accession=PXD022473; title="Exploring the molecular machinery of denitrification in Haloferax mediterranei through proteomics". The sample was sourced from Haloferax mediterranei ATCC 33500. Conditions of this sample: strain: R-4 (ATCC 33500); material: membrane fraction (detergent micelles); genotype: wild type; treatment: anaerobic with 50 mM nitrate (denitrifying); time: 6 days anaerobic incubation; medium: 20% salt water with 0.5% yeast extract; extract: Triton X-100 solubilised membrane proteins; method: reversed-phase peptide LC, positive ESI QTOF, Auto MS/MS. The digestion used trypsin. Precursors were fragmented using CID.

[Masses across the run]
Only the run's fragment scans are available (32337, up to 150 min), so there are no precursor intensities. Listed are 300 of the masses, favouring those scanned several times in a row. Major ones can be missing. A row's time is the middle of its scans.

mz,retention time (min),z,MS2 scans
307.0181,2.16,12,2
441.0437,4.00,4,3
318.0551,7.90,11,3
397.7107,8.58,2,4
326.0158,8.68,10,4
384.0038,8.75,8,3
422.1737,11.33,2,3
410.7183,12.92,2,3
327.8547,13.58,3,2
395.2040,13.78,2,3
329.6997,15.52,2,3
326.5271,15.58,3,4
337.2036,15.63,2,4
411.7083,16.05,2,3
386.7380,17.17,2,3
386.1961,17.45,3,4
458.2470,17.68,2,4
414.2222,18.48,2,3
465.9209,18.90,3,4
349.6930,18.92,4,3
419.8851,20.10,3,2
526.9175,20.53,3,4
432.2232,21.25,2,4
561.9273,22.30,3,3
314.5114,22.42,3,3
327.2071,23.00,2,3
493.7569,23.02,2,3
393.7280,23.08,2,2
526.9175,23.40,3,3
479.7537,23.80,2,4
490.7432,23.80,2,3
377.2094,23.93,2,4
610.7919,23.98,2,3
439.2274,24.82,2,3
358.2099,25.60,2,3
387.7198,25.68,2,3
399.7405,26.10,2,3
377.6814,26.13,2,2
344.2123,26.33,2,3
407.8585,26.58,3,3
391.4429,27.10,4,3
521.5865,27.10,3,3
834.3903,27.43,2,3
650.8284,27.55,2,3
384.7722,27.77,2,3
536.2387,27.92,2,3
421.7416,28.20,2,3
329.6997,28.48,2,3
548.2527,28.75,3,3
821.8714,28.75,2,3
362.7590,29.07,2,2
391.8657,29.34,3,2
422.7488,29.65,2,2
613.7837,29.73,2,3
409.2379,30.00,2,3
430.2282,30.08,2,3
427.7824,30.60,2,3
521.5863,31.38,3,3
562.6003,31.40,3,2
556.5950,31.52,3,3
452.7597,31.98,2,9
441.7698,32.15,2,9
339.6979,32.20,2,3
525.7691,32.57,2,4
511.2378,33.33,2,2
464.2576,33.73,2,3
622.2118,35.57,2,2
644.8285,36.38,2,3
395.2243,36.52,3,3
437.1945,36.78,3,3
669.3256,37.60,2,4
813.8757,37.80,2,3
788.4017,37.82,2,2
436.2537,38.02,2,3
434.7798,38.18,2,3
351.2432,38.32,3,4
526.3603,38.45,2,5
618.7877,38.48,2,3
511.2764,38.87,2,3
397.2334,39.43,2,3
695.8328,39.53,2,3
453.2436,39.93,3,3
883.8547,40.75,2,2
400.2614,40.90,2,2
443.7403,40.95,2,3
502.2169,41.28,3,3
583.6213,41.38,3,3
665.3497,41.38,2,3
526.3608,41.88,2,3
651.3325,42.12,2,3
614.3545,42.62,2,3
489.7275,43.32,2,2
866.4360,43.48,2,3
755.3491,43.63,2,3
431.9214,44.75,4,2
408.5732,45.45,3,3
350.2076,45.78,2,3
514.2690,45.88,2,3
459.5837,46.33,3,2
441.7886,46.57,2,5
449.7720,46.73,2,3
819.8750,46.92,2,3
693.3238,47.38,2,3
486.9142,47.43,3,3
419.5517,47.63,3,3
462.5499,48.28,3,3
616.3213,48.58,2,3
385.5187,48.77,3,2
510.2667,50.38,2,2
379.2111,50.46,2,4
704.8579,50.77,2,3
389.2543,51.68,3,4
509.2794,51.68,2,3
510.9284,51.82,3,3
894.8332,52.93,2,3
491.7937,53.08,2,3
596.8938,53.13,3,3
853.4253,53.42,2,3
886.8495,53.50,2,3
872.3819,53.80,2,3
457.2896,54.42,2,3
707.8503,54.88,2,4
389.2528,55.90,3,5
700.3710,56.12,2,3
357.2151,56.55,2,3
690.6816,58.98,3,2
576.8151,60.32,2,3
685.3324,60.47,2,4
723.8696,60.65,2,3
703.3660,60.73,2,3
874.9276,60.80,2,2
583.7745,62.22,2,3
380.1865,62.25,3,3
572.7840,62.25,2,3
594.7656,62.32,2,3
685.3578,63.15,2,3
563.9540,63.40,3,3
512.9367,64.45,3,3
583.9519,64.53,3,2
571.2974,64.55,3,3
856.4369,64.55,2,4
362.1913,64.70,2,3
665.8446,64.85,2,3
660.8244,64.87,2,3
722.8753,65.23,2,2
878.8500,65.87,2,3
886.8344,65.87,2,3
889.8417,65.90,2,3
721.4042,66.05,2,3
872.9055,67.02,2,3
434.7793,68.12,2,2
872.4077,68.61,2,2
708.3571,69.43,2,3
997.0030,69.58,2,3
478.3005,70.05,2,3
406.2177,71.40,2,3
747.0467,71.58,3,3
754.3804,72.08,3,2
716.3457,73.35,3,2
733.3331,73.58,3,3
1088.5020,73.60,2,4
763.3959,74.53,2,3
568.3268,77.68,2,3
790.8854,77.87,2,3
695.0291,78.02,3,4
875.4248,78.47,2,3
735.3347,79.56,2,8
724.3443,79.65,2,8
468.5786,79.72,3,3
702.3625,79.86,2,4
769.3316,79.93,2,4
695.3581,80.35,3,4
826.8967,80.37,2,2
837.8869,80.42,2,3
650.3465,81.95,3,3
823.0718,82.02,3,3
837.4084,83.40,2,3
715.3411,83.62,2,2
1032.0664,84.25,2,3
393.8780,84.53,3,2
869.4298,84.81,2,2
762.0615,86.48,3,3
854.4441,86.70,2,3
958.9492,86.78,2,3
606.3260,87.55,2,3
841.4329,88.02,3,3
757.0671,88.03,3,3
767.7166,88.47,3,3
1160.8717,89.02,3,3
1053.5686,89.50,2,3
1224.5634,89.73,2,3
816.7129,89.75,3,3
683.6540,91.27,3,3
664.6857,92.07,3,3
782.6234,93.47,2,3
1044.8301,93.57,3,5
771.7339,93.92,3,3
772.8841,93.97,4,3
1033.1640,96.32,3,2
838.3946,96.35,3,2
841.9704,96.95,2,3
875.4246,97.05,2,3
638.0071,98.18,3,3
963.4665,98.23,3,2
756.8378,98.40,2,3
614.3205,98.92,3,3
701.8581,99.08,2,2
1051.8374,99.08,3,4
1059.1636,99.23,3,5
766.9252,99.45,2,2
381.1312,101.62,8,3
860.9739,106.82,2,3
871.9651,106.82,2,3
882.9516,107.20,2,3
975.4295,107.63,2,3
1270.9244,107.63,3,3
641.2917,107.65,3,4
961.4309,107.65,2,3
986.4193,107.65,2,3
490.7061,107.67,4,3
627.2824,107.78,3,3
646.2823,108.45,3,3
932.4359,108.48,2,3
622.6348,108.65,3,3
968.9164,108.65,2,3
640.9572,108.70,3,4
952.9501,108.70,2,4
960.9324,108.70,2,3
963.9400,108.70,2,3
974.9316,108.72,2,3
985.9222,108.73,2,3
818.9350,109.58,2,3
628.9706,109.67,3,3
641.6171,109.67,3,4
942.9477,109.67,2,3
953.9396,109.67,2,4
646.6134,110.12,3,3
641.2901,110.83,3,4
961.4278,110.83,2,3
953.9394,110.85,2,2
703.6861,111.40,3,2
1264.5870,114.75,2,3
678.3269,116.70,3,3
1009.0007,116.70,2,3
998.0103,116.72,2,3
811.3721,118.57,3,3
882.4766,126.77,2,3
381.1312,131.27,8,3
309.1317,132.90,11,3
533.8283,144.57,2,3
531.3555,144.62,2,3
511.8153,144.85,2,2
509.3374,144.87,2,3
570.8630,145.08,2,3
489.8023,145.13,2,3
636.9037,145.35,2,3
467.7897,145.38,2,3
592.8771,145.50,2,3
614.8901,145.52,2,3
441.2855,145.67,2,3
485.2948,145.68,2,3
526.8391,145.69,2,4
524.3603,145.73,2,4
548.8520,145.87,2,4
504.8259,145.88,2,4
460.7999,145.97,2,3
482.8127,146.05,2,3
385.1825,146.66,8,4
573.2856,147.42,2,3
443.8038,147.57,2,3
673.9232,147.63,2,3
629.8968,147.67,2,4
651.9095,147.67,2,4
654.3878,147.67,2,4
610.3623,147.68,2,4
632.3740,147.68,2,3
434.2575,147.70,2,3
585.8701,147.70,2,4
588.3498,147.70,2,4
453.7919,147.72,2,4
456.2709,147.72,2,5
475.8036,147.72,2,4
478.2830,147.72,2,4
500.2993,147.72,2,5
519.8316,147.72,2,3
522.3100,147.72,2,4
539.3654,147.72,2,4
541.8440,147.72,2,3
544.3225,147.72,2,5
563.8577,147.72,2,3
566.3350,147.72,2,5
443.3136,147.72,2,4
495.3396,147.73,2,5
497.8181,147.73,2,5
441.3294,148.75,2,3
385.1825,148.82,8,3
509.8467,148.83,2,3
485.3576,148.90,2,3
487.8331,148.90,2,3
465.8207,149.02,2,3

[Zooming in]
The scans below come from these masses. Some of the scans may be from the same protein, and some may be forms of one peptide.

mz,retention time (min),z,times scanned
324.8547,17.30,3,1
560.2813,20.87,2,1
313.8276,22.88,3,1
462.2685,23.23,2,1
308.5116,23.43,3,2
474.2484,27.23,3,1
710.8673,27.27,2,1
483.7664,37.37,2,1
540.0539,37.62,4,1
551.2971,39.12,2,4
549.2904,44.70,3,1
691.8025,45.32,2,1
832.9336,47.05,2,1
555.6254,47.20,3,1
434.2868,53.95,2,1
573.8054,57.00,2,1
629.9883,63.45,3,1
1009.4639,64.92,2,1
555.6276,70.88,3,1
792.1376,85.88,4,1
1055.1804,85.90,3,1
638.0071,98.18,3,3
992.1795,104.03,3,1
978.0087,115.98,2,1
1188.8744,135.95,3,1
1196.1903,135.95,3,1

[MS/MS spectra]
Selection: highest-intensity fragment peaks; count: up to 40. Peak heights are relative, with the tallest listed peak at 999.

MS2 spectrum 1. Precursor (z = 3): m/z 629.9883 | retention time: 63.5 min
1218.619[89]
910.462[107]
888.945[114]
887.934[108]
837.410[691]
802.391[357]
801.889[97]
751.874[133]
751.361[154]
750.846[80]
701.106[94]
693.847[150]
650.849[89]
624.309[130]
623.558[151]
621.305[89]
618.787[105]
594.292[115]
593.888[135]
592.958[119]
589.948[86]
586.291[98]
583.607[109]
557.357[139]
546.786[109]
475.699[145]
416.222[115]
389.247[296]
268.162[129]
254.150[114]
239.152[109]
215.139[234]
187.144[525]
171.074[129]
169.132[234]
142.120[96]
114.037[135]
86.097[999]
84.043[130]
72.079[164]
Match: ITATDSGPVHLEYDLTR
Confidence in the match: fairly confident, 90%
From: Chaperone protein DnaK (dnaK, Q9HHB9)
Fragment ions:
1218.619[89] ?
910.462[107] ?
888.945[114] ?
887.934[108] y16^2
837.410[691] y15^2
802.391[357] ?
801.889[97] y14^2
751.874[133] ?
751.361[154] y13^2
750.846[80] ?
701.106[94] ?
693.847[150] y12^2
650.849[89] ?
624.309[130] precursor-NH3^3
623.558[151] ?
621.305[89] ?
618.787[105] ?
594.292[115] ?
593.888[135] ?
592.958[119] ?
589.948[86] ?
586.291[98] ?
583.607[109] ?
557.357[139] ?
546.786[109] b11^2
475.699[145] ?
416.222[115] ?
389.247[296] y3
268.162[129] b3-H2O
254.150[114] internal GPV
239.152[109] ?
215.139[234] b2
187.144[525] a2
171.074[129] ?
169.132[234] ?
142.120[96] ?
114.037[135] ?
86.097[999] immonium L/I
84.043[130] immonium E-H2O
72.079[164] immonium V

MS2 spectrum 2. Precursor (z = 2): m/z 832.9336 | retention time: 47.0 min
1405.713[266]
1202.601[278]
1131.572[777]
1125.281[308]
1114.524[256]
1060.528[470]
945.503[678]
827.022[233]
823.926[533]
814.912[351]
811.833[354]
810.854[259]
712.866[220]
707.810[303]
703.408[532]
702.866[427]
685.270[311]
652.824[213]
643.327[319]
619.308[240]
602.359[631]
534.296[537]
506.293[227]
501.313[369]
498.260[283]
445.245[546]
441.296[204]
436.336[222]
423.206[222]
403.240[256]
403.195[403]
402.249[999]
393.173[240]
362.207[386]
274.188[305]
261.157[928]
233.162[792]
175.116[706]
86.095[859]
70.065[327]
Match: IFTTAADNQTTVQVR
Confidence in the match: confident, 99%
From: Chaperone protein DnaK (dnaK, Q9HHB9)
Fragment ions:
1405.713[266] ?
1202.601[278] y11
1131.572[777] y10
1125.281[308] ?
1114.524[256] ?
1060.528[470] y9
945.503[678] y8
827.022[233] ?
823.926[533] precursor-H2O^2
814.912[351] ?
811.833[354] ?
810.854[259] ?
712.866[220] ?
707.810[303] ?
703.408[532] y6
702.866[427] y13^2
685.270[311] ?
652.824[213] ?
643.327[319] y12-H2O^2
619.308[240] ?
602.359[631] y5
534.296[537] b5
506.293[227] a5
501.313[369] y4
498.260[283] ?
445.245[546] b4-H2O
441.296[204] ?
436.336[222] ?
423.206[222] ?
403.240[256] ?
403.195[403] ?
402.249[999] y3
393.173[240] ?
362.207[386] b3
274.188[305] y2
261.157[928] b2
233.162[792] a2
175.116[706] y1
86.095[859] immonium L/I
70.065[327] ?

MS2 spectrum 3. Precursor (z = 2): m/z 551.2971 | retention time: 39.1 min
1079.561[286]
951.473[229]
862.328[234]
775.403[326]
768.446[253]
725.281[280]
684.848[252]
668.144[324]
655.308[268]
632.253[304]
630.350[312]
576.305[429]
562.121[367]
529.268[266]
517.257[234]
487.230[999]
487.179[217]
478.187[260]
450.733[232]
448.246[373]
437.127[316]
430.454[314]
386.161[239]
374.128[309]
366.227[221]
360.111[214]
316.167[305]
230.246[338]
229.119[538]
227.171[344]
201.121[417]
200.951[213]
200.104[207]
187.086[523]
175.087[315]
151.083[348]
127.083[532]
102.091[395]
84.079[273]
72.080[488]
Match: VEEILGSEPK at M+1
Confidence in the match: tentative, 50%
From: Chaperone protein DnaK (dnaK, Q9HHB9), if the peptide is right
Fragment ions:
1079.561[286] ?
951.473[229] ?
862.328[234] ?
775.403[326] ?
768.446[253] ?
725.281[280] ?
684.848[252] ?
668.144[324] ?
655.308[268] ?
632.253[304] ?
630.350[312] y6
576.305[429] ?
562.121[367] ?
529.268[266] ?
517.257[234] y5
487.230[999] ?
487.179[217] ?
478.187[260] ?
450.733[232] ?
448.246[373] ?
437.127[316] ?
430.454[314] ?
386.161[239] ?
374.128[309] ?
366.227[221] ?
360.111[214] ?
316.167[305] ?
230.246[338] ?
229.119[538] b2
227.171[344] ?
201.121[417] a2
200.951[213] ?
200.104[207] ?
187.086[523] ?
175.087[315] ?
151.083[348] ?
127.083[532] ?
102.091[395] ?
84.079[273] immonium K-NH3
72.080[488] immonium V

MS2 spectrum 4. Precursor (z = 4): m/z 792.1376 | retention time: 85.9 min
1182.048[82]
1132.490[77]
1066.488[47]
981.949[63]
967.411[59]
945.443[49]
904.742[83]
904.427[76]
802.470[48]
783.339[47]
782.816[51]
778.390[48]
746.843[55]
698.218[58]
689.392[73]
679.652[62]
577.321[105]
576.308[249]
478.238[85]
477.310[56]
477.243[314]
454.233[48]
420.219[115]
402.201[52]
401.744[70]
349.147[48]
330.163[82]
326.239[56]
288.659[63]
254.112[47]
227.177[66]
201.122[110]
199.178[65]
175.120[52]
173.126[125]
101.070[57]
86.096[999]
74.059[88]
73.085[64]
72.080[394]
Match: TVEPTEQALEDAGYGKDDIDDVILVGGSTR at M+2
Confidence in the match: leaning, 75%
Also possible: TVEPTEQ(deam)ALEDAGYGKDDIDDVILVGGSTR at M+1 (doubtful, 15%)
From: Chaperone protein DnaK (dnaK, Q9HHB9)
Fragment ions (top candidate):
1182.048[82] ?
1132.490[77] ?
1066.488[47] ?
981.949[63] ?
967.411[59] ?
945.443[49] y27^3
904.742[83] ?
904.427[76] ?
802.470[48] y8
783.339[47] ?
782.816[51] ?
778.390[48] ?
746.843[55] ?
698.218[58] ?
689.392[73] y7
679.652[62] ?
577.321[105] ?
576.308[249] y6
478.238[85] ?
477.310[56] ?
477.243[314] y5
454.233[48] ?
420.219[115] y4
402.201[52] ?
401.744[70] y8^2
349.147[48] internal AGYG
330.163[82] b3
326.239[56] ?
288.659[63] y6^2
254.112[47] ?
227.177[66] internal IL
201.122[110] b2
199.178[65] internal IL-CO
175.120[52] y1
173.126[125] a2
101.070[57] immonium Q
86.096[999] immonium L/I
74.059[88] a1
73.085[64] immonium V isotope
72.080[394] immonium V

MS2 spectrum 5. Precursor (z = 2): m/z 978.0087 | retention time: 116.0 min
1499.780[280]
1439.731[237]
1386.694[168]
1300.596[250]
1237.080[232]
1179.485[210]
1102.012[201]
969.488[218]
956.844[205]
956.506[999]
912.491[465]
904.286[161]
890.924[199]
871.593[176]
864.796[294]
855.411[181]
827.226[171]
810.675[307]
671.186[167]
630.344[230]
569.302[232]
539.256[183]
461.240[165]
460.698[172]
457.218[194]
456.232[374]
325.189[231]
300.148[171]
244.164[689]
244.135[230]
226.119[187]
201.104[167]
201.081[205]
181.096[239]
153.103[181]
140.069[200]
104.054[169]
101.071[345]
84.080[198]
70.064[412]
Match: MPQVLDK(carb)VEEILGSEPK
Confidence in the match: doubtful, 35%
From: Chaperone protein DnaK (dnaK, Q9HHB9), if the peptide is right
Fragment ions:
1499.780[280] y13
1439.731[237] ?
1386.694[168] y12
1300.596[250] ?
1237.080[232] ?
1179.485[210] ?
1102.012[201] ?
969.488[218] precursor-NH3^2
956.844[205] ?
956.506[999] ?
912.491[465] y16^2
904.286[161] ?
890.924[199] ?
871.593[176] ?
864.796[294] ?
855.411[181] ?
827.226[171] ?
810.675[307] ?
671.186[167] ?
630.344[230] y6
569.302[232] b5
539.256[183] ?
461.240[165] ?
460.698[172] ?
457.218[194] ?
456.232[374] b4
325.189[231] ?
300.148[171] ?
244.164[689] y2
244.135[230] ?
226.119[187] ?
201.104[167] a2
201.081[205] ?
181.096[239] ?
153.103[181] ?
140.069[200] ?
104.054[169] immonium M
101.071[345] immonium Q
84.080[198] immonium K-NH3
70.064[412] immonium P

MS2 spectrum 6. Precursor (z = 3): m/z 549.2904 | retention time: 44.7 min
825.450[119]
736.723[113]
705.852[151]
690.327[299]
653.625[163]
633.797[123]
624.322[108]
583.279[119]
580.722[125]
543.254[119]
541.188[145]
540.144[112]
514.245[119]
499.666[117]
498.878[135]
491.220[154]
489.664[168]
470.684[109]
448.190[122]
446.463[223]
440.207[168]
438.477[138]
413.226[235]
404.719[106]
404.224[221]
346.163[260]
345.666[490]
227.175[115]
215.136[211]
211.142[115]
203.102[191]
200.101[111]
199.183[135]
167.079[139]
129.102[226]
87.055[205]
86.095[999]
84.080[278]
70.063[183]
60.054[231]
Match: no reliable match

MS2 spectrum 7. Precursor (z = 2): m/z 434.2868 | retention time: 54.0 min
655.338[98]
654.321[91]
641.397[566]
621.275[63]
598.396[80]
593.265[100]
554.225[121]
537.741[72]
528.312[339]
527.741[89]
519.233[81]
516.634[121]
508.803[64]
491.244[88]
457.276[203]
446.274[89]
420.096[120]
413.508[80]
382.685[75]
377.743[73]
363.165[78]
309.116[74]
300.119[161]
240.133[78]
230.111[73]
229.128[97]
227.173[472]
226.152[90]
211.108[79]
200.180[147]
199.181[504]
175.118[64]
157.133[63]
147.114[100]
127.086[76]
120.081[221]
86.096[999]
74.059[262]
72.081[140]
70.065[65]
Match: LLLAPNVK
Confidence in the match: confident, 98%
From: Uncharacterized protein (HFX_5250, I3RA22)
Fragment ions:
655.338[98] ?
654.321[91] ?
641.397[566] y6
621.275[63] ?
598.396[80] ?
593.265[100] ?
554.225[121] ?
537.741[72] ?
528.312[339] y5
527.741[89] ?
519.233[81] ?
516.634[121] ?
508.803[64] ?
491.244[88] ?
457.276[203] y4
446.274[89] ?
420.096[120] ?
413.508[80] ?
382.685[75] ?
377.743[73] y7^2
363.165[78] ?
309.116[74] ?
300.119[161] ?
240.133[78] ?
230.111[73] ?
229.128[97] ?
227.173[472] b2
226.152[90] ?
211.108[79] ?
200.180[147] ?
199.181[504] a2
175.118[64] ?
157.133[63] ?
147.114[100] y1
127.086[76] ?
120.081[221] ?
86.096[999] immonium L/I
74.059[262] ?
72.081[140] immonium V
70.065[65] immonium P

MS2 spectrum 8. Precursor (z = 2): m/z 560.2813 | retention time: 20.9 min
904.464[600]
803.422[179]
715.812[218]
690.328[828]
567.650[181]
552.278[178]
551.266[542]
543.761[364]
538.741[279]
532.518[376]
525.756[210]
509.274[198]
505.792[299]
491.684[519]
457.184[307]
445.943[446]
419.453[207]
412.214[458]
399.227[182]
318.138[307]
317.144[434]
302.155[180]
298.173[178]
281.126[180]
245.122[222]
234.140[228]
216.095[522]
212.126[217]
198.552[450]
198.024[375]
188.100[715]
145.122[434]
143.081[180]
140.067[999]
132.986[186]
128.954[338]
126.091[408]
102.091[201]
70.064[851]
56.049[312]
Match: NTTIPTEESK
Confidence in the match: fairly confident, 90%
From: Chaperone protein DnaK (dnaK, Q9HHB9)
Fragment ions:
904.464[600] y8
803.422[179] y7
715.812[218] ?
690.328[828] y6
567.650[181] ?
552.278[178] ?
551.266[542] precursor-H2O^2
543.761[364] ?
538.741[279] ?
532.518[376] ?
525.756[210] ?
509.274[198] b5-H2O
505.792[299] ?
491.684[519] ?
457.184[307] ?
445.943[446] ?
419.453[207] ?
412.214[458] b4-H2O
399.227[182] ?
318.138[307] ?
317.144[434] b3
302.155[180] ?
298.173[178] ?
281.126[180] ?
245.122[222] ?
234.140[228] y2
216.095[522] b2
212.126[217] ?
198.552[450] ?
198.024[375] ?
188.100[715] a2
145.122[434] ?
143.081[180] ?
140.067[999] ?
132.986[186] ?
128.954[338] ?
126.091[408] ?
102.091[201] ?
70.064[851] immonium P
56.049[312] ?

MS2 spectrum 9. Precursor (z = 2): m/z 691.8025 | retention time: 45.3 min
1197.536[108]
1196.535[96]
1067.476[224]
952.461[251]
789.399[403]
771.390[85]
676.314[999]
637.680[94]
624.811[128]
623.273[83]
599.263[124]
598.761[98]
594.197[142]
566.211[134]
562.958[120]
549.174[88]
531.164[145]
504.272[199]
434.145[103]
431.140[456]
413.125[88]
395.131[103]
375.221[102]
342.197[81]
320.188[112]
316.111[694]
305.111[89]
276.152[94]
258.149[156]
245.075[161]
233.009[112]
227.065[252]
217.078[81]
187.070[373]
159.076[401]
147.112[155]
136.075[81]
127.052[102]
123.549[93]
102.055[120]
Match: DAEDYLGDEVEK
Confidence in the match: confident, 99%
From: Chaperone protein DnaK (dnaK, Q9HHB9)
Fragment ions:
1197.536[108] y10 isotope
1196.535[96] y10
1067.476[224] y9
952.461[251] y8
789.399[403] y7
771.390[85] y7-H2O
676.314[999] y6
637.680[94] ?
624.811[128] ?
623.273[83] ?
599.263[124] y10^2 isotope
598.761[98] y10^2
594.197[142] b5
566.211[134] ?
562.958[120] ?
549.174[88] ?
531.164[145] ?
504.272[199] y4
434.145[103] ?
431.140[456] b4
413.125[88] b4-H2O
395.131[103] ?
375.221[102] y3
342.197[81] ?
320.188[112] ?
316.111[694] b3
305.111[89] ?
276.152[94] y2
258.149[156] y2-H2O
245.075[161] internal ED
233.009[112] ?
227.065[252] internal ED-H2O
217.078[81] internal ED-CO
187.070[373] b2
159.076[401] a2
147.112[155] y1
136.075[81] immonium Y
127.052[102] ?
123.549[93] ?
102.055[120] immonium E

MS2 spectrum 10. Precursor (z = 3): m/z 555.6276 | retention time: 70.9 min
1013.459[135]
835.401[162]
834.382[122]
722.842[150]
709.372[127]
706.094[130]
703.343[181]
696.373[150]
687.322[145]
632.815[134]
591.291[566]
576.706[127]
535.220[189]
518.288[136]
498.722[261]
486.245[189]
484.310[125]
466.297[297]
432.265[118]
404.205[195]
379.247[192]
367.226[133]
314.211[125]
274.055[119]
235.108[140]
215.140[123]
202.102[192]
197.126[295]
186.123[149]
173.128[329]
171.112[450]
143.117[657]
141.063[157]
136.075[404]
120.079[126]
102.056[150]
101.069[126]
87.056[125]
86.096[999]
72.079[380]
Match: none found

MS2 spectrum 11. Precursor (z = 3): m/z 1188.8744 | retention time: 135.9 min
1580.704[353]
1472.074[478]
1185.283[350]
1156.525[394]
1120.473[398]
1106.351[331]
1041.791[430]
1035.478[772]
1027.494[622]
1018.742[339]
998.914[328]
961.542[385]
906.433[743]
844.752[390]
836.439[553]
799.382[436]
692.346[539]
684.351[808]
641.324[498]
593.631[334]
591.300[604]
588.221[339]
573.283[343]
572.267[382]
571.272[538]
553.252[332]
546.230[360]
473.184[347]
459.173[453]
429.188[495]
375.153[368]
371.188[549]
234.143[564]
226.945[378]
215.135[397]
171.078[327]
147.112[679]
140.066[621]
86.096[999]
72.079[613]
Match: ADIEAAIEDVEAVLEDDDASTDELEDVTEDLSK
Confidence in the match: fairly confident, 90%
From: Chaperone protein DnaK (dnaK, Q9HHB9)
Fragment ions:
1580.704[353] y14
1472.074[478] ?
1185.283[350] ?
1156.525[394] b11
1120.473[398] ?
1106.351[331] ?
1041.791[430] ?
1035.478[772] y9
1027.494[622] b10
1018.742[339] ?
998.914[328] y18^2
961.542[385] ?
906.433[743] y8
844.752[390] ?
836.439[553] ?
799.382[436] ?
692.346[539] y6
684.351[808] b7
641.324[498] ?
593.631[334] ?
591.300[604] y5
588.221[339] ?
573.283[343] y5-H2O
572.267[382] ?
571.272[538] b6
553.252[332] b6-H2O
546.230[360] ?
473.184[347] internal EDVE
459.173[453] ?
429.188[495] ?
375.153[368] ?
371.188[549] ?
234.143[564] y2
226.945[378] ?
215.135[397] ?
171.078[327] ?
147.112[679] y1
140.066[621] ?
86.096[999] immonium L/I
72.079[613] immonium V

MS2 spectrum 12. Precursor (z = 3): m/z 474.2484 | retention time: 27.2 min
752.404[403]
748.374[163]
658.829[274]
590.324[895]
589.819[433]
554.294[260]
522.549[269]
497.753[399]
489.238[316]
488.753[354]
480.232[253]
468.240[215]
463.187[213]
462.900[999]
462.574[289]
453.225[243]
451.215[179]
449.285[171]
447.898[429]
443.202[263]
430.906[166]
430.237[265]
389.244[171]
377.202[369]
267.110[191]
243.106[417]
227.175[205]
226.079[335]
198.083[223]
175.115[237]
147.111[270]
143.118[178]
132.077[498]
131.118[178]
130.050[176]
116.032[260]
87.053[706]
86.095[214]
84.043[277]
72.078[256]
Match: NQAIQNPEHTIR
Confidence in the match: fairly confident, 90%
From: Chaperone protein DnaK (dnaK, Q9HHB9)
Fragment ions:
752.404[403] y6
748.374[163] b7-H2O
658.829[274] ?
590.324[895] ?
589.819[433] y10^2
554.294[260] y9^2
522.549[269] ?
497.753[399] y8^2
489.238[316] y8-NH3^2
488.753[354] y8-H2O^2
480.232[253] ?
468.240[215] precursor-H2O^3
463.187[213] ?
462.900[999] ?
462.574[289] ?
453.225[243] ?
451.215[179] ?
449.285[171] ?
447.898[429] ?
443.202[263] ?
430.906[166] ?
430.237[265] ?
389.244[171] y3
377.202[369] ?
267.110[191] ?
243.106[417] b2
227.175[205] ?
226.079[335] b2-NH3
198.083[223] ?
175.115[237] y1
147.111[270] ?
143.118[178] ?
132.077[498] ?
131.118[178] ?
130.050[176] ?
116.032[260] ?
87.053[706] a1
86.095[214] immonium L/I
84.043[277] immonium E-H2O
72.078[256] ?

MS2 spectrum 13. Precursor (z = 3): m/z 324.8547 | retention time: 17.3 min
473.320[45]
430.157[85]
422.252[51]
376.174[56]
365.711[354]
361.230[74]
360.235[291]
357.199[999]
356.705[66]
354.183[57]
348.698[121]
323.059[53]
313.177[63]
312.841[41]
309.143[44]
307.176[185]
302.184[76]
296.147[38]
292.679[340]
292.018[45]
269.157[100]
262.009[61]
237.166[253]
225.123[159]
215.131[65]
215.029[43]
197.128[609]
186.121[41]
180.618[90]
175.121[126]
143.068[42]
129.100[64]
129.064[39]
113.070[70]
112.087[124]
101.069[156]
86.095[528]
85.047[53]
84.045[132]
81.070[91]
Match: ELQEIGKR
Confidence in the match: confident, 98%
From: Chaperone protein DnaK (dnaK, Q9HHB9)
Fragment ions:
473.320[45] y4
430.157[85] ?
422.252[51] y7^2
376.174[56] ?
365.711[354] y6^2
361.230[74] ?
360.235[291] y3
357.199[999] y6-NH3^2
356.705[66] y6-H2O^2
354.183[57] ?
348.698[121] ?
323.059[53] ?
313.177[63] ?
312.841[41] ?
309.143[44] ?
307.176[185] ?
302.184[76] ?
296.147[38] ?
292.679[340] y5-H2O^2
292.018[45] ?
269.157[100] ?
262.009[61] ?
237.166[253] y4^2
225.123[159] b2-H2O
215.131[65] ?
215.029[43] ?
197.128[609] ?
186.121[41] ?
180.618[90] y3^2
175.121[126] y1
143.068[42] ?
129.100[64] ?
129.064[39] ?
113.070[70] ?
112.087[124] immonium R-NH3
101.069[156] ?
86.095[528] immonium L/I
85.047[53] ?
84.045[132] immonium E-H2O
81.070[91] ?

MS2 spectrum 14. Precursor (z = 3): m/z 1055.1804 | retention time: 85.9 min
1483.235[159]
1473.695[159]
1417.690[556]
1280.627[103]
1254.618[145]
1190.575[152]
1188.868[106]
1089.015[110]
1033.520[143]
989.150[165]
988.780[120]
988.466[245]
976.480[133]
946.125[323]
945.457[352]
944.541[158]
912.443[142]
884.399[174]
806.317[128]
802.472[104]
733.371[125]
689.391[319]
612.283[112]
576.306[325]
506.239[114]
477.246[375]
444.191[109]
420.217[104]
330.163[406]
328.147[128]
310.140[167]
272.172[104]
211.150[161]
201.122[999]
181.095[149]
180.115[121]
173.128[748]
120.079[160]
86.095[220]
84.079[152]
Match: TVEPTEQALEDAGYGKDDIDDVILVGGSTR
Confidence in the match: fairly confident, 90%
From: Chaperone protein DnaK (dnaK, Q9HHB9)
Fragment ions:
1483.235[159] ?
1473.695[159] y28-NH3^2
1417.690[556] y27^2
1280.627[103] ?
1254.618[145] ?
1190.575[152] ?
1188.868[106] ?
1089.015[110] y21-H2O^2
1033.520[143] ?
989.150[165] ?
988.780[120] ?
988.466[245] y28^3
976.480[133] ?
946.125[323] ?
945.457[352] y27^3
944.541[158] ?
912.443[142] ?
884.399[174] ?
806.317[128] ?
802.472[104] y8
733.371[125] ?
689.391[319] y7
612.283[112] ?
576.306[325] y6
506.239[114] ?
477.246[375] ?
444.191[109] ?
420.217[104] y4
330.163[406] b3
328.147[128] internal EPT
310.140[167] internal EPT-H2O
272.172[104] ?
211.150[161] ?
201.122[999] b2
181.095[149] ?
180.115[121] ?
173.128[748] a2
120.079[160] ?
86.095[220] immonium L/I
84.079[152] immonium K-NH3

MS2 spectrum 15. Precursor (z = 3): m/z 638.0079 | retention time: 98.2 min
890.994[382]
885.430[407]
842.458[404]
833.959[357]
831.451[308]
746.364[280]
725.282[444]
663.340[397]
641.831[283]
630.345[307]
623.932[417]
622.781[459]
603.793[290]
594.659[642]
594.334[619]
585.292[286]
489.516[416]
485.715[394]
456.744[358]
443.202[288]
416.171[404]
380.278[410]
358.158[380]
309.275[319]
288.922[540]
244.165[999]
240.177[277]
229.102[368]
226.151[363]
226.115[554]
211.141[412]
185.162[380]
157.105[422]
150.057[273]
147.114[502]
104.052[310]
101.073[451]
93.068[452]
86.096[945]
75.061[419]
Match: MPQVLDKVEEILGSEPK
Confidence in the match: fairly confident, 90%
From: Chaperone protein DnaK (dnaK, Q9HHB9)
Fragment ions:
890.994[382] y16^2
885.430[407] ?
842.458[404] y15^2
833.959[357] y15-NH3^2
831.451[308] ?
746.364[280] ?
725.282[444] ?
663.340[397] y12-H2O^2
641.831[283] b11^2
630.345[307] y6
623.932[417] ?
622.781[459] ?
603.793[290] ?
594.659[642] ?
594.334[619] ?
585.292[286] b10^2
489.516[416] ?
485.715[394] ?
456.744[358] ?
443.202[288] ?
416.171[404] ?
380.278[410] ?
358.158[380] internal VEE
309.275[319] ?
288.922[540] ?
244.165[999] y2
240.177[277] ?
229.102[368] b2
226.151[363] ?
226.115[554] ?
211.141[412] ?
185.162[380] ?
157.105[422] ?
150.057[273] ?
147.114[502] y1
104.052[310] immonium M
101.073[451] ?
93.068[452] ?
86.096[945] immonium L/I
75.061[419] ?

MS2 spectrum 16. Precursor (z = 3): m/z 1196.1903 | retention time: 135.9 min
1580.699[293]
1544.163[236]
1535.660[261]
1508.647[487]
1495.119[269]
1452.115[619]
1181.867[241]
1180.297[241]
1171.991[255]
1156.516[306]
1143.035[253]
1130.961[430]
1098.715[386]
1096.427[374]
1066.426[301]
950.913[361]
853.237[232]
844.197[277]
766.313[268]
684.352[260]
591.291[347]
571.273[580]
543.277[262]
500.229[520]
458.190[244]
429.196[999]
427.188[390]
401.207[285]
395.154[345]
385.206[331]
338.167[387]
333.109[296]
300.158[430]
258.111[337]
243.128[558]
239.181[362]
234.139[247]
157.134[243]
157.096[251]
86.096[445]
Match: ADIEAAIEDVEAVLEDDDASTDELEDVTEDLSK with a sodium ion in place of a proton (+21.982 Da) (unlocalised)
Confidence in the match: tentative, 40%
From: Chaperone protein DnaK (dnaK, Q9HHB9), if the peptide is right
Fragment ions:
1580.699[293] y14
1544.163[236] y28^2
1535.660[261] y28-NH3^2
1508.647[487] y27^2
1495.119[269] ?
1452.115[619] y26^2
1181.867[241] ?
1180.297[241] ?
1171.991[255] y21-NH3^2
1156.516[306] b11
1143.035[253] ?
1130.961[430] y20^2
1098.715[386] ?
1096.427[374] ?
1066.426[301] ?
950.913[361] ?
853.237[232] ?
844.197[277] ?
766.313[268] ?
684.352[260] b7
591.291[347] y5
571.273[580] b6
543.277[262] ?
500.229[520] b5
458.190[244] ?
429.196[999] b4
427.188[390] ?
401.207[285] ?
395.154[345] ?
385.206[331] internal IEAA
338.167[387] y6-NH3^2
333.109[296] ?
300.158[430] b3
258.111[337] ?
243.128[558] ?
239.181[362] ?
234.139[247] y2
157.134[243] ?
157.096[251] ?
86.096[445] immonium L/I

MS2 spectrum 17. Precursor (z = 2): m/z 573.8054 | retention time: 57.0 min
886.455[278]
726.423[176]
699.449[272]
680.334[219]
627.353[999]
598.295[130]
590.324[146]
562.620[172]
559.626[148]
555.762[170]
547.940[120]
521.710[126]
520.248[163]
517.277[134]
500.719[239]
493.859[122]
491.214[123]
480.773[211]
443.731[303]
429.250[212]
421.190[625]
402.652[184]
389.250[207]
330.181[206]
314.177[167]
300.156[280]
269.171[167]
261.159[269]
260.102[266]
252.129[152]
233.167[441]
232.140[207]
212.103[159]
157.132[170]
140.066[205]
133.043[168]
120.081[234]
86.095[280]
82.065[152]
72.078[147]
Match: FLC(cam)VPQAVGR
Confidence in the match: fairly confident, 90%
From: Uncharacterized protein (HFX_5250, I3RA22)
Fragment ions:
886.455[278] y8
726.423[176] y7
699.449[272] ?
680.334[219] ?
627.353[999] y6
598.295[130] ?
590.324[146] ?
562.620[172] ?
559.626[148] ?
555.762[170] ?
547.940[120] ?
521.710[126] ?
520.248[163] ?
517.277[134] ?
500.719[239] ?
493.859[122] ?
491.214[123] ?
480.773[211] ?
443.731[303] y8^2
429.250[212] ?
421.190[625] b3
402.652[184] ?
389.250[207] ?
330.181[206] ?
314.177[167] ?
300.156[280] ?
269.171[167] ?
261.159[269] b2
260.102[266] ?
252.129[152] ?
233.167[441] a2
232.140[207] y2
212.103[159] ?
157.132[170] ?
140.066[205] ?
133.043[168] immonium C(cam)
120.081[234] immonium F
86.095[280] immonium L/I
82.065[152] ?
72.078[147] ?

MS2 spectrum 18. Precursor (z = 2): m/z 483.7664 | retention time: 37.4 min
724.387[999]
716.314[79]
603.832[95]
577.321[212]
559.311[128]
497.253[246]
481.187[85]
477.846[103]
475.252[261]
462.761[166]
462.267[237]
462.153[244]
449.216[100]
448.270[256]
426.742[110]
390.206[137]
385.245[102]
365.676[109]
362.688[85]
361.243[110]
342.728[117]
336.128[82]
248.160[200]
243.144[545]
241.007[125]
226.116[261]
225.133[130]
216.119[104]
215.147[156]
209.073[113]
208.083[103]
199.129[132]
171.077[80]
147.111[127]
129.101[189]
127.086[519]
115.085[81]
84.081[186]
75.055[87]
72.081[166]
Match: (carb)-AKFESLTK
Confidence in the match: tentative, 50%
Also possible: AK(carb)FESLTK (tentative, 40%)
From: Chaperone protein DnaK (dnaK, Q9HHB9)
Fragment ions (top candidate):
724.387[999] y6
716.314[79] ?
603.832[95] ?
577.321[212] y5
559.311[128] y5-H2O
497.253[246] ?
481.187[85] ?
477.846[103] ?
475.252[261] precursor-NH3^2
462.761[166] ?
462.267[237] ?
462.153[244] ?
449.216[100] ?
448.270[256] y4
426.742[110] y7^2
390.206[137] b3
385.245[102] ?
365.676[109] ?
362.688[85] ?
361.243[110] y3
342.728[117] ?
336.128[82] ?
248.160[200] y2
243.144[545] b2
241.007[125] ?
226.116[261] b2-NH3
225.133[130] b2-H2O
216.119[104] ?
215.147[156] a2
209.073[113] ?
208.083[103] ?
199.129[132] ?
171.077[80] ?
147.111[127] y1
129.101[189] y1-H2O
127.086[519] ?
115.085[81] ?
84.081[186] immonium K-NH3
75.055[87] ?
72.081[166] ?

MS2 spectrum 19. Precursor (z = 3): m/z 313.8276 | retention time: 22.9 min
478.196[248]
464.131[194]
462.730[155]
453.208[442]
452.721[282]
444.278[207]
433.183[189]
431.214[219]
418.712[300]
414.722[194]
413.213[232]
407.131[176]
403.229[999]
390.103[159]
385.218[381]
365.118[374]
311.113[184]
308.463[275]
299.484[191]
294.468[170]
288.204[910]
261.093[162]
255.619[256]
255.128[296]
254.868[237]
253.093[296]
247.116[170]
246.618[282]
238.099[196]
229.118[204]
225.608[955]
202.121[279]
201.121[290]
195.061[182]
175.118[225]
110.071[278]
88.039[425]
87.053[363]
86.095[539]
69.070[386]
Match: NDHGIDLR
Confidence in the match: fairly confident, 85%
From: Chaperone protein DnaK (dnaK, Q9HHB9)
Fragment ions:
478.196[248] ?
464.131[194] ?
462.730[155] ?
453.208[442] ?
452.721[282] ?
444.278[207] ?
433.183[189] ?
431.214[219] ?
418.712[300] ?
414.722[194] ?
413.213[232] y7^2
407.131[176] b4-NH3
403.229[999] y3
390.103[159] ?
385.218[381] y3-H2O
365.118[374] ?
311.113[184] ?
308.463[275] ?
299.484[191] ?
294.468[170] ?
288.204[910] y2
261.093[162] ?
255.619[256] ?
255.128[296] ?
254.868[237] ?
253.093[296] ?
247.116[170] ?
246.618[282] ?
238.099[196] ?
229.118[204] ?
225.608[955] ?
202.121[279] y3^2
201.121[290] ?
195.061[182] ?
175.118[225] y1
110.071[278] immonium H
88.039[425] immonium D
87.053[363] ?
86.095[539] immonium L/I
69.070[386] ?

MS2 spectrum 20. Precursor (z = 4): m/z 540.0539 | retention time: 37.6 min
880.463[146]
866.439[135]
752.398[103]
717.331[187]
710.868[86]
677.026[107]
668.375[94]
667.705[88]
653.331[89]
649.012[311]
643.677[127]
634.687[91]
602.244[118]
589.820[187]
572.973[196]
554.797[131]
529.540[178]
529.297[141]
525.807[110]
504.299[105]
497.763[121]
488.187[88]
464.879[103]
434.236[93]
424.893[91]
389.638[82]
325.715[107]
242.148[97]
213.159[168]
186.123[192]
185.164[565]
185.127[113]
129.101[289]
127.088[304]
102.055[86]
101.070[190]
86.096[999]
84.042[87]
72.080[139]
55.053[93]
Match: LVGKPAK(carb)NQAIQNPEHTIR
Confidence in the match: doubtful, 35%
From: Chaperone protein DnaK (dnaK, Q9HHB9), if the peptide is right
Fragment ions:
880.463[146] y15^2
866.439[135] y7
752.398[103] y6
717.331[187] ?
710.868[86] y12^2
677.026[107] ?
668.375[94] ?
667.705[88] ?
653.331[89] ?
649.012[311] y17^3
643.677[127] ?
634.687[91] ?
602.244[118] ?
589.820[187] y10^2
572.973[196] ?
554.797[131] ?
529.540[178] ?
529.297[141] ?
525.807[110] b10^2
504.299[105] ?
497.763[121] y8^2
488.187[88] ?
464.879[103] ?
434.236[93] ?
424.893[91] ?
389.638[82] ?
325.715[107] ?
242.148[97] internal IQ
213.159[168] b2
186.123[192] y3-H2O^2
185.164[565] a2
185.127[113] internal AI
129.101[289] ?
127.088[304] ?
102.055[86] immonium E
101.070[190] immonium Q
86.096[999] immonium L/I
84.042[87] ?
72.080[139] immonium V
55.053[93] ?

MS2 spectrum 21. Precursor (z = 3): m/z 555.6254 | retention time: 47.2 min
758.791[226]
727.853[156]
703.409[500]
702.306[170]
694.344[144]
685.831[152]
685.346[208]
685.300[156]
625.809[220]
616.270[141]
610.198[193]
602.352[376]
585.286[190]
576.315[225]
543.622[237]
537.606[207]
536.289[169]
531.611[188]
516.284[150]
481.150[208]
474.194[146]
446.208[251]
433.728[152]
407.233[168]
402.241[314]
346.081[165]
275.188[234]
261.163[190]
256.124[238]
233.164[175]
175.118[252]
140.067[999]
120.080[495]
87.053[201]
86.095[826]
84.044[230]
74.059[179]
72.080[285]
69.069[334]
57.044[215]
The same neutral mass as scan 2, at another charge and at about the same time. The peaks in common include that scan's b2, y1, y3, y5 and y6.
Match: IFTTAADNQTTVQVR
Confidence in the match: fairly confident, 90%
From: Chaperone protein DnaK (dnaK, Q9HHB9)
Fragment ions:
758.791[226] ?
727.853[156] ?
703.409[500] y6
702.306[170] ?
694.344[144] y13-NH3^2
685.831[152] ?
685.346[208] ?
685.300[156] ?
625.809[220] ?
616.270[141] ?
610.198[193] ?
602.352[376] y5
585.286[190] ?
576.315[225] ?
543.622[237] ?
537.606[207] ?
536.289[169] ?
531.611[188] ?
516.284[150] b5-H2O
481.150[208] ?
474.194[146] ?
446.208[251] ?
433.728[152] ?
407.233[168] y7-H2O^2
402.241[314] y3
346.081[165] ?
275.188[234] ?
261.163[190] b2
256.124[238] ?
233.164[175] a2
175.118[252] y1
140.067[999] ?
120.080[495] immonium F
87.053[201] immonium N
86.095[826] immonium L/I
84.044[230] immonium Q-NH3
74.059[179] immonium T
72.080[285] immonium V
69.069[334] ?
57.044[215] ?

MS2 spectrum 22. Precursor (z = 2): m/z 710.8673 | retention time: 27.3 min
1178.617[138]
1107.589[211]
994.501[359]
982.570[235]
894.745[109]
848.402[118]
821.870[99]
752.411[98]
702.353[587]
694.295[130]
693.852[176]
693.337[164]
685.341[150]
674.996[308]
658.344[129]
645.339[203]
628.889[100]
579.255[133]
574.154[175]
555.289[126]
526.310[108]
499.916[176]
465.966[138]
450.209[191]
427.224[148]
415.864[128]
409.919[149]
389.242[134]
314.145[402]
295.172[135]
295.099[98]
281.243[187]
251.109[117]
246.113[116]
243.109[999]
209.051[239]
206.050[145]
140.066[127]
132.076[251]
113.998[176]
Match: NQAIQNPEHTIR
Confidence in the match: confident, 99%
From: Chaperone protein DnaK (dnaK, Q9HHB9)
Fragment ions:
1178.617[138] y10
1107.589[211] y9
994.501[359] y8
982.570[235] ?
894.745[109] ?
848.402[118] ?
821.870[99] ?
752.411[98] y6
702.353[587] precursor-NH3^2
694.295[130] ?
693.852[176] ?
693.337[164] ?
685.341[150] ?
674.996[308] ?
658.344[129] ?
645.339[203] y11-NH3^2
628.889[100] ?
579.255[133] ?
574.154[175] ?
555.289[126] b5
526.310[108] y4
499.916[176] ?
465.966[138] ?
450.209[191] ?
427.224[148] b4
415.864[128] ?
409.919[149] ?
389.242[134] ?
314.145[402] b3
295.172[135] ?
295.099[98] ?
281.243[187] ?
251.109[117] ?
246.113[116] ?
243.109[999] b2
209.051[239] ?
206.050[145] ?
140.066[127] ?
132.076[251] ?
113.998[176] ?

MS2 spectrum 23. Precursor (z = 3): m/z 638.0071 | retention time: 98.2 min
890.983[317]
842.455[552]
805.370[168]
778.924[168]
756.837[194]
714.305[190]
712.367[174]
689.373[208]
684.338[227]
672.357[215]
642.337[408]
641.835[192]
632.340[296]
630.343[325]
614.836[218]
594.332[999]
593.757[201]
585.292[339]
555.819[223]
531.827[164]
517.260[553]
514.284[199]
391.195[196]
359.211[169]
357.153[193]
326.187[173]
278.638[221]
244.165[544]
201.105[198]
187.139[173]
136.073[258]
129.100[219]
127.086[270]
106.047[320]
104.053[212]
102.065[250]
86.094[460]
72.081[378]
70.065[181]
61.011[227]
The same precursor as scan 15 and at about the same time. The peaks in common include that scan's b10^2, b11^2, y2, y6, y15^2 and y16^2.
Match: MPQVLDKVEEILGSEPK
Confidence in the match: confident, 99%
From: Chaperone protein DnaK (dnaK, Q9HHB9)
Fragment ions:
890.983[317] y16^2
842.455[552] y15^2
805.370[168] ?
778.924[168] ?
756.837[194] ?
714.305[190] ?
712.367[174] ?
689.373[208] b12-H2O^2
684.338[227] b6
672.357[215] y12^2
642.337[408] ?
641.835[192] b11^2
632.340[296] precursor-NH3^3
630.343[325] y6
614.836[218] y11^2
594.332[999] ?
593.757[201] ?
585.292[339] b10^2
555.819[223] ?
531.827[164] ?
517.260[553] y5
514.284[199] ?
391.195[196] ?
359.211[169] ?
357.153[193] b3
326.187[173] ?
278.638[221] ?
244.165[544] y2
201.105[198] a2
187.139[173] ?
136.073[258] ?
129.100[219] y1-H2O
127.086[270] ?
106.047[320] ?
104.053[212] immonium M
102.065[250] ?
86.094[460] immonium L/I
72.081[378] immonium V
70.065[181] immonium P
61.011[227] ?

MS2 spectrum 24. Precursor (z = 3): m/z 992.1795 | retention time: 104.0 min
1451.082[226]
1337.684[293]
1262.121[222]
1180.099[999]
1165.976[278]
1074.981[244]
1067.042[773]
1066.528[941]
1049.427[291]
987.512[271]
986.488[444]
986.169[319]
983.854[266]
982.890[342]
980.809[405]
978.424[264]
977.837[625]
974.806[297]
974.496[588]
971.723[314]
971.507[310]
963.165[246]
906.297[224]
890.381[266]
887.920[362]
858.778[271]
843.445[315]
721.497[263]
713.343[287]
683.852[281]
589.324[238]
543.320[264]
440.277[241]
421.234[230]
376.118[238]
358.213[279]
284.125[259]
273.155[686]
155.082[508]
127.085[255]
Match: unknown

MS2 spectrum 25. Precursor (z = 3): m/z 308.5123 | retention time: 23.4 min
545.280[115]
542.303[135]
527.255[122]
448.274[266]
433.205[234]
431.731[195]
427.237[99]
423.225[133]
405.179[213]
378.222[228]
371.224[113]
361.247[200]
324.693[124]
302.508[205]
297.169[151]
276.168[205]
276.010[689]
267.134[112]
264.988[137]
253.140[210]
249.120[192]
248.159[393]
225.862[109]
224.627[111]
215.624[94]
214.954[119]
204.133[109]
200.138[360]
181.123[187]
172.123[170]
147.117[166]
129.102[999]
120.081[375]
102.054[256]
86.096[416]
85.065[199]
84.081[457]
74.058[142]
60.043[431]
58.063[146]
Match: AKFESLTK
Confidence in the match: confident, 98%
From: Chaperone protein DnaK (dnaK, Q9HHB9)
Fragment ions:
545.280[115] ?
542.303[135] ?
527.255[122] ?
448.274[266] y4
433.205[234] ?
431.731[195] ?
427.237[99] ?
423.225[133] ?
405.179[213] ?
378.222[228] ?
371.224[113] ?
361.247[200] y3
324.693[124] ?
302.508[205] precursor-H2O^3
297.169[151] ?
276.168[205] ?
276.010[689] ?
267.134[112] ?
264.988[137] ?
253.140[210] ?
249.120[192] ?
248.159[393] y2
225.862[109] ?
224.627[111] ?
215.624[94] ?
214.954[119] ?
204.133[109] ?
200.138[360] b2
181.123[187] y3^2
172.123[170] ?
147.117[166] ?
129.102[999] y1-H2O
120.081[375] immonium F
102.054[256] immonium E
86.096[416] immonium L/I
85.065[199] ?
84.081[457] immonium K-NH3
74.058[142] ?
60.043[431] ?
58.063[146] ?

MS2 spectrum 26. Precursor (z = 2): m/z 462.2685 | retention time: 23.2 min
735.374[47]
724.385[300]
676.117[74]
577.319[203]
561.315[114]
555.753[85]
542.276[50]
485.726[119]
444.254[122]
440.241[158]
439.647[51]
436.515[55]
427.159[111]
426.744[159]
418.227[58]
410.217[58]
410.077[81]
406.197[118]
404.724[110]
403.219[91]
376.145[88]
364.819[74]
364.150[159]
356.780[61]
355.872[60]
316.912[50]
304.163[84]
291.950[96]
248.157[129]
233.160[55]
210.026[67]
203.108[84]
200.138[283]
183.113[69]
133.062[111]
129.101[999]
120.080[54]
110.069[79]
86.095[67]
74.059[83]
Match: AKFESLTK
Confidence in the match: fairly confident, 90%
From: Chaperone protein DnaK (dnaK, Q9HHB9)
Fragment ions:
735.374[47] ?
724.385[300] y6
676.117[74] ?
577.319[203] y5
561.315[114] ?
555.753[85] ?
542.276[50] ?
485.726[119] ?
444.254[122] ?
440.241[158] ?
439.647[51] ?
436.515[55] ?
427.159[111] ?
426.744[159] y7^2
418.227[58] y7-NH3^2
410.217[58] ?
410.077[81] ?
406.197[118] ?
404.724[110] ?
403.219[91] ?
376.145[88] ?
364.819[74] ?
364.150[159] internal FES
356.780[61] ?
355.872[60] ?
316.912[50] ?
304.163[84] ?
291.950[96] ?
248.157[129] y2
233.160[55] ?
210.026[67] ?
203.108[84] ?
200.138[283] b2
183.113[69] b2-NH3
133.062[111] ?
129.101[999] y1-H2O
120.080[54] immonium F
110.069[79] ?
86.095[67] immonium L/I
74.059[83] immonium T

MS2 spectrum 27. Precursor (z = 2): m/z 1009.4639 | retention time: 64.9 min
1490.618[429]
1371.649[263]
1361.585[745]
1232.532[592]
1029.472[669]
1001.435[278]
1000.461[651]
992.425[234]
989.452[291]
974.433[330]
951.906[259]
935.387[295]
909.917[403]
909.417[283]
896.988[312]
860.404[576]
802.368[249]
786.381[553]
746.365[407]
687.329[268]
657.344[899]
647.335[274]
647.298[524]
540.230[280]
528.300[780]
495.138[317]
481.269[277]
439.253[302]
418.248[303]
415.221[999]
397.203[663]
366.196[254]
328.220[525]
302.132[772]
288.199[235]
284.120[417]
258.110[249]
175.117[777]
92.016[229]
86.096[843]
Match: AETLLEENEENVDDELR
Confidence in the match: confident, 99%
From: Chaperone protein DnaK (dnaK, Q9HHB9)
Fragment ions:
1490.618[429] y12
1371.649[263] b12
1361.585[745] y11
1232.532[592] y10
1029.472[669] b9
1001.435[278] ?
1000.461[651] precursor-H2O^2
992.425[234] ?
989.452[291] y8
974.433[330] ?
951.906[259] ?
935.387[295] ?
909.917[403] y15^2 isotope
909.417[283] y15^2
896.988[312] ?
860.404[576] y7
802.368[249] y13^2
786.381[553] b7
746.365[407] y6
687.329[268] ?
657.344[899] b6
647.335[274] ?
647.298[524] y5
540.230[280] ?
528.300[780] b5
495.138[317] ?
481.269[277] ?
439.253[302] ?
418.248[303] ?
415.221[999] b4
397.203[663] b4-H2O
366.196[254] ?
328.220[525] internal TLL
302.132[772] b3
288.199[235] y2
284.120[417] b3-H2O
258.110[249] ?
175.117[777] y1
92.016[229] ?
86.096[843] immonium L/I

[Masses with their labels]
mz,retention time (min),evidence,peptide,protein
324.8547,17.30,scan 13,ELQEIGKR,dnaK
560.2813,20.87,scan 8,NTTIPTEESK,dnaK
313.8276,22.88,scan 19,NDHGIDLR,dnaK
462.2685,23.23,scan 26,AKFESLTK,dnaK
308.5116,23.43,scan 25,AKFESLTK,dnaK
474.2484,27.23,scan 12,NQAIQNPEHTIR,dnaK
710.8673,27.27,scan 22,NQAIQNPEHTIR,dnaK
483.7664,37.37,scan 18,(carb)-AKFESLTK (site uncertain),dnaK
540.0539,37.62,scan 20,LVGKPAK(carb)NQAIQNPEHTIR (only a guess),"dnaK, if the peptide is right"
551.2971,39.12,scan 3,VEEILGSEPK at M+1 (uncertain),"dnaK, if the peptide is right"
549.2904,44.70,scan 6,unknown,-
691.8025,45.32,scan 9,DAEDYLGDEVEK,dnaK
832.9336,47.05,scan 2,IFTTAADNQTTVQVR,dnaK
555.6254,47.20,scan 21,IFTTAADNQTTVQVR,dnaK
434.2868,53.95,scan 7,LLLAPNVK,Uncharacterized protein (I3RA22)
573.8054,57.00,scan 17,FLC(cam)VPQAVGR,Uncharacterized protein (I3RA22)
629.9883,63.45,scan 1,ITATDSGPVHLEYDLTR,dnaK
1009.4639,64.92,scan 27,AETLLEENEENVDDELR,dnaK
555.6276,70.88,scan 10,unknown,-
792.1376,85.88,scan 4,TVEPTEQALEDAGYGKDDIDDVILVGGSTR at M+2 (uncertain),dnaK
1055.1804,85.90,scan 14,TVEPTEQALEDAGYGKDDIDDVILVGGSTR,dnaK
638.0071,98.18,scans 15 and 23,MPQVLDKVEEILGSEPK,dnaK
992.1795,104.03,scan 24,unknown,-
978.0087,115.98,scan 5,MPQVLDK(carb)VEEILGSEPK (only a guess),"dnaK, if the peptide is right"
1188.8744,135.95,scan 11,ADIEAAIEDVEAVLEDDDASTDELEDVTEDLSK,dnaK
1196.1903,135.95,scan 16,ADIEAAIEDVEAVLEDDDASTDELEDVTEDLSK with a sodium ion in place of a proton (+21.982 Da); the site is not settled (only a guess),"dnaK, if the peptide is right"

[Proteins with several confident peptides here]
- Scans 1, 2, 4, 8, 9, 11, 12, 13, 14, 15, 18, 19, 21, 22, 23, 25, 26 and 27: 12 peptides of Chaperone protein DnaK (dnaK, Q9HHB9). These scans cover residues 58-69, 105-116, 220-227, 260-284, 290-336, 389-413 and 520-577 of its 625 residues. Scans 3, 5, 16 and 20 may belong here too.
- Scans 7 and 17: 2 peptides of Uncharacterized protein (HFX_5250, I3RA22). These scans cover residues 1313-1322 and 1355-1362 of its 1858 residues.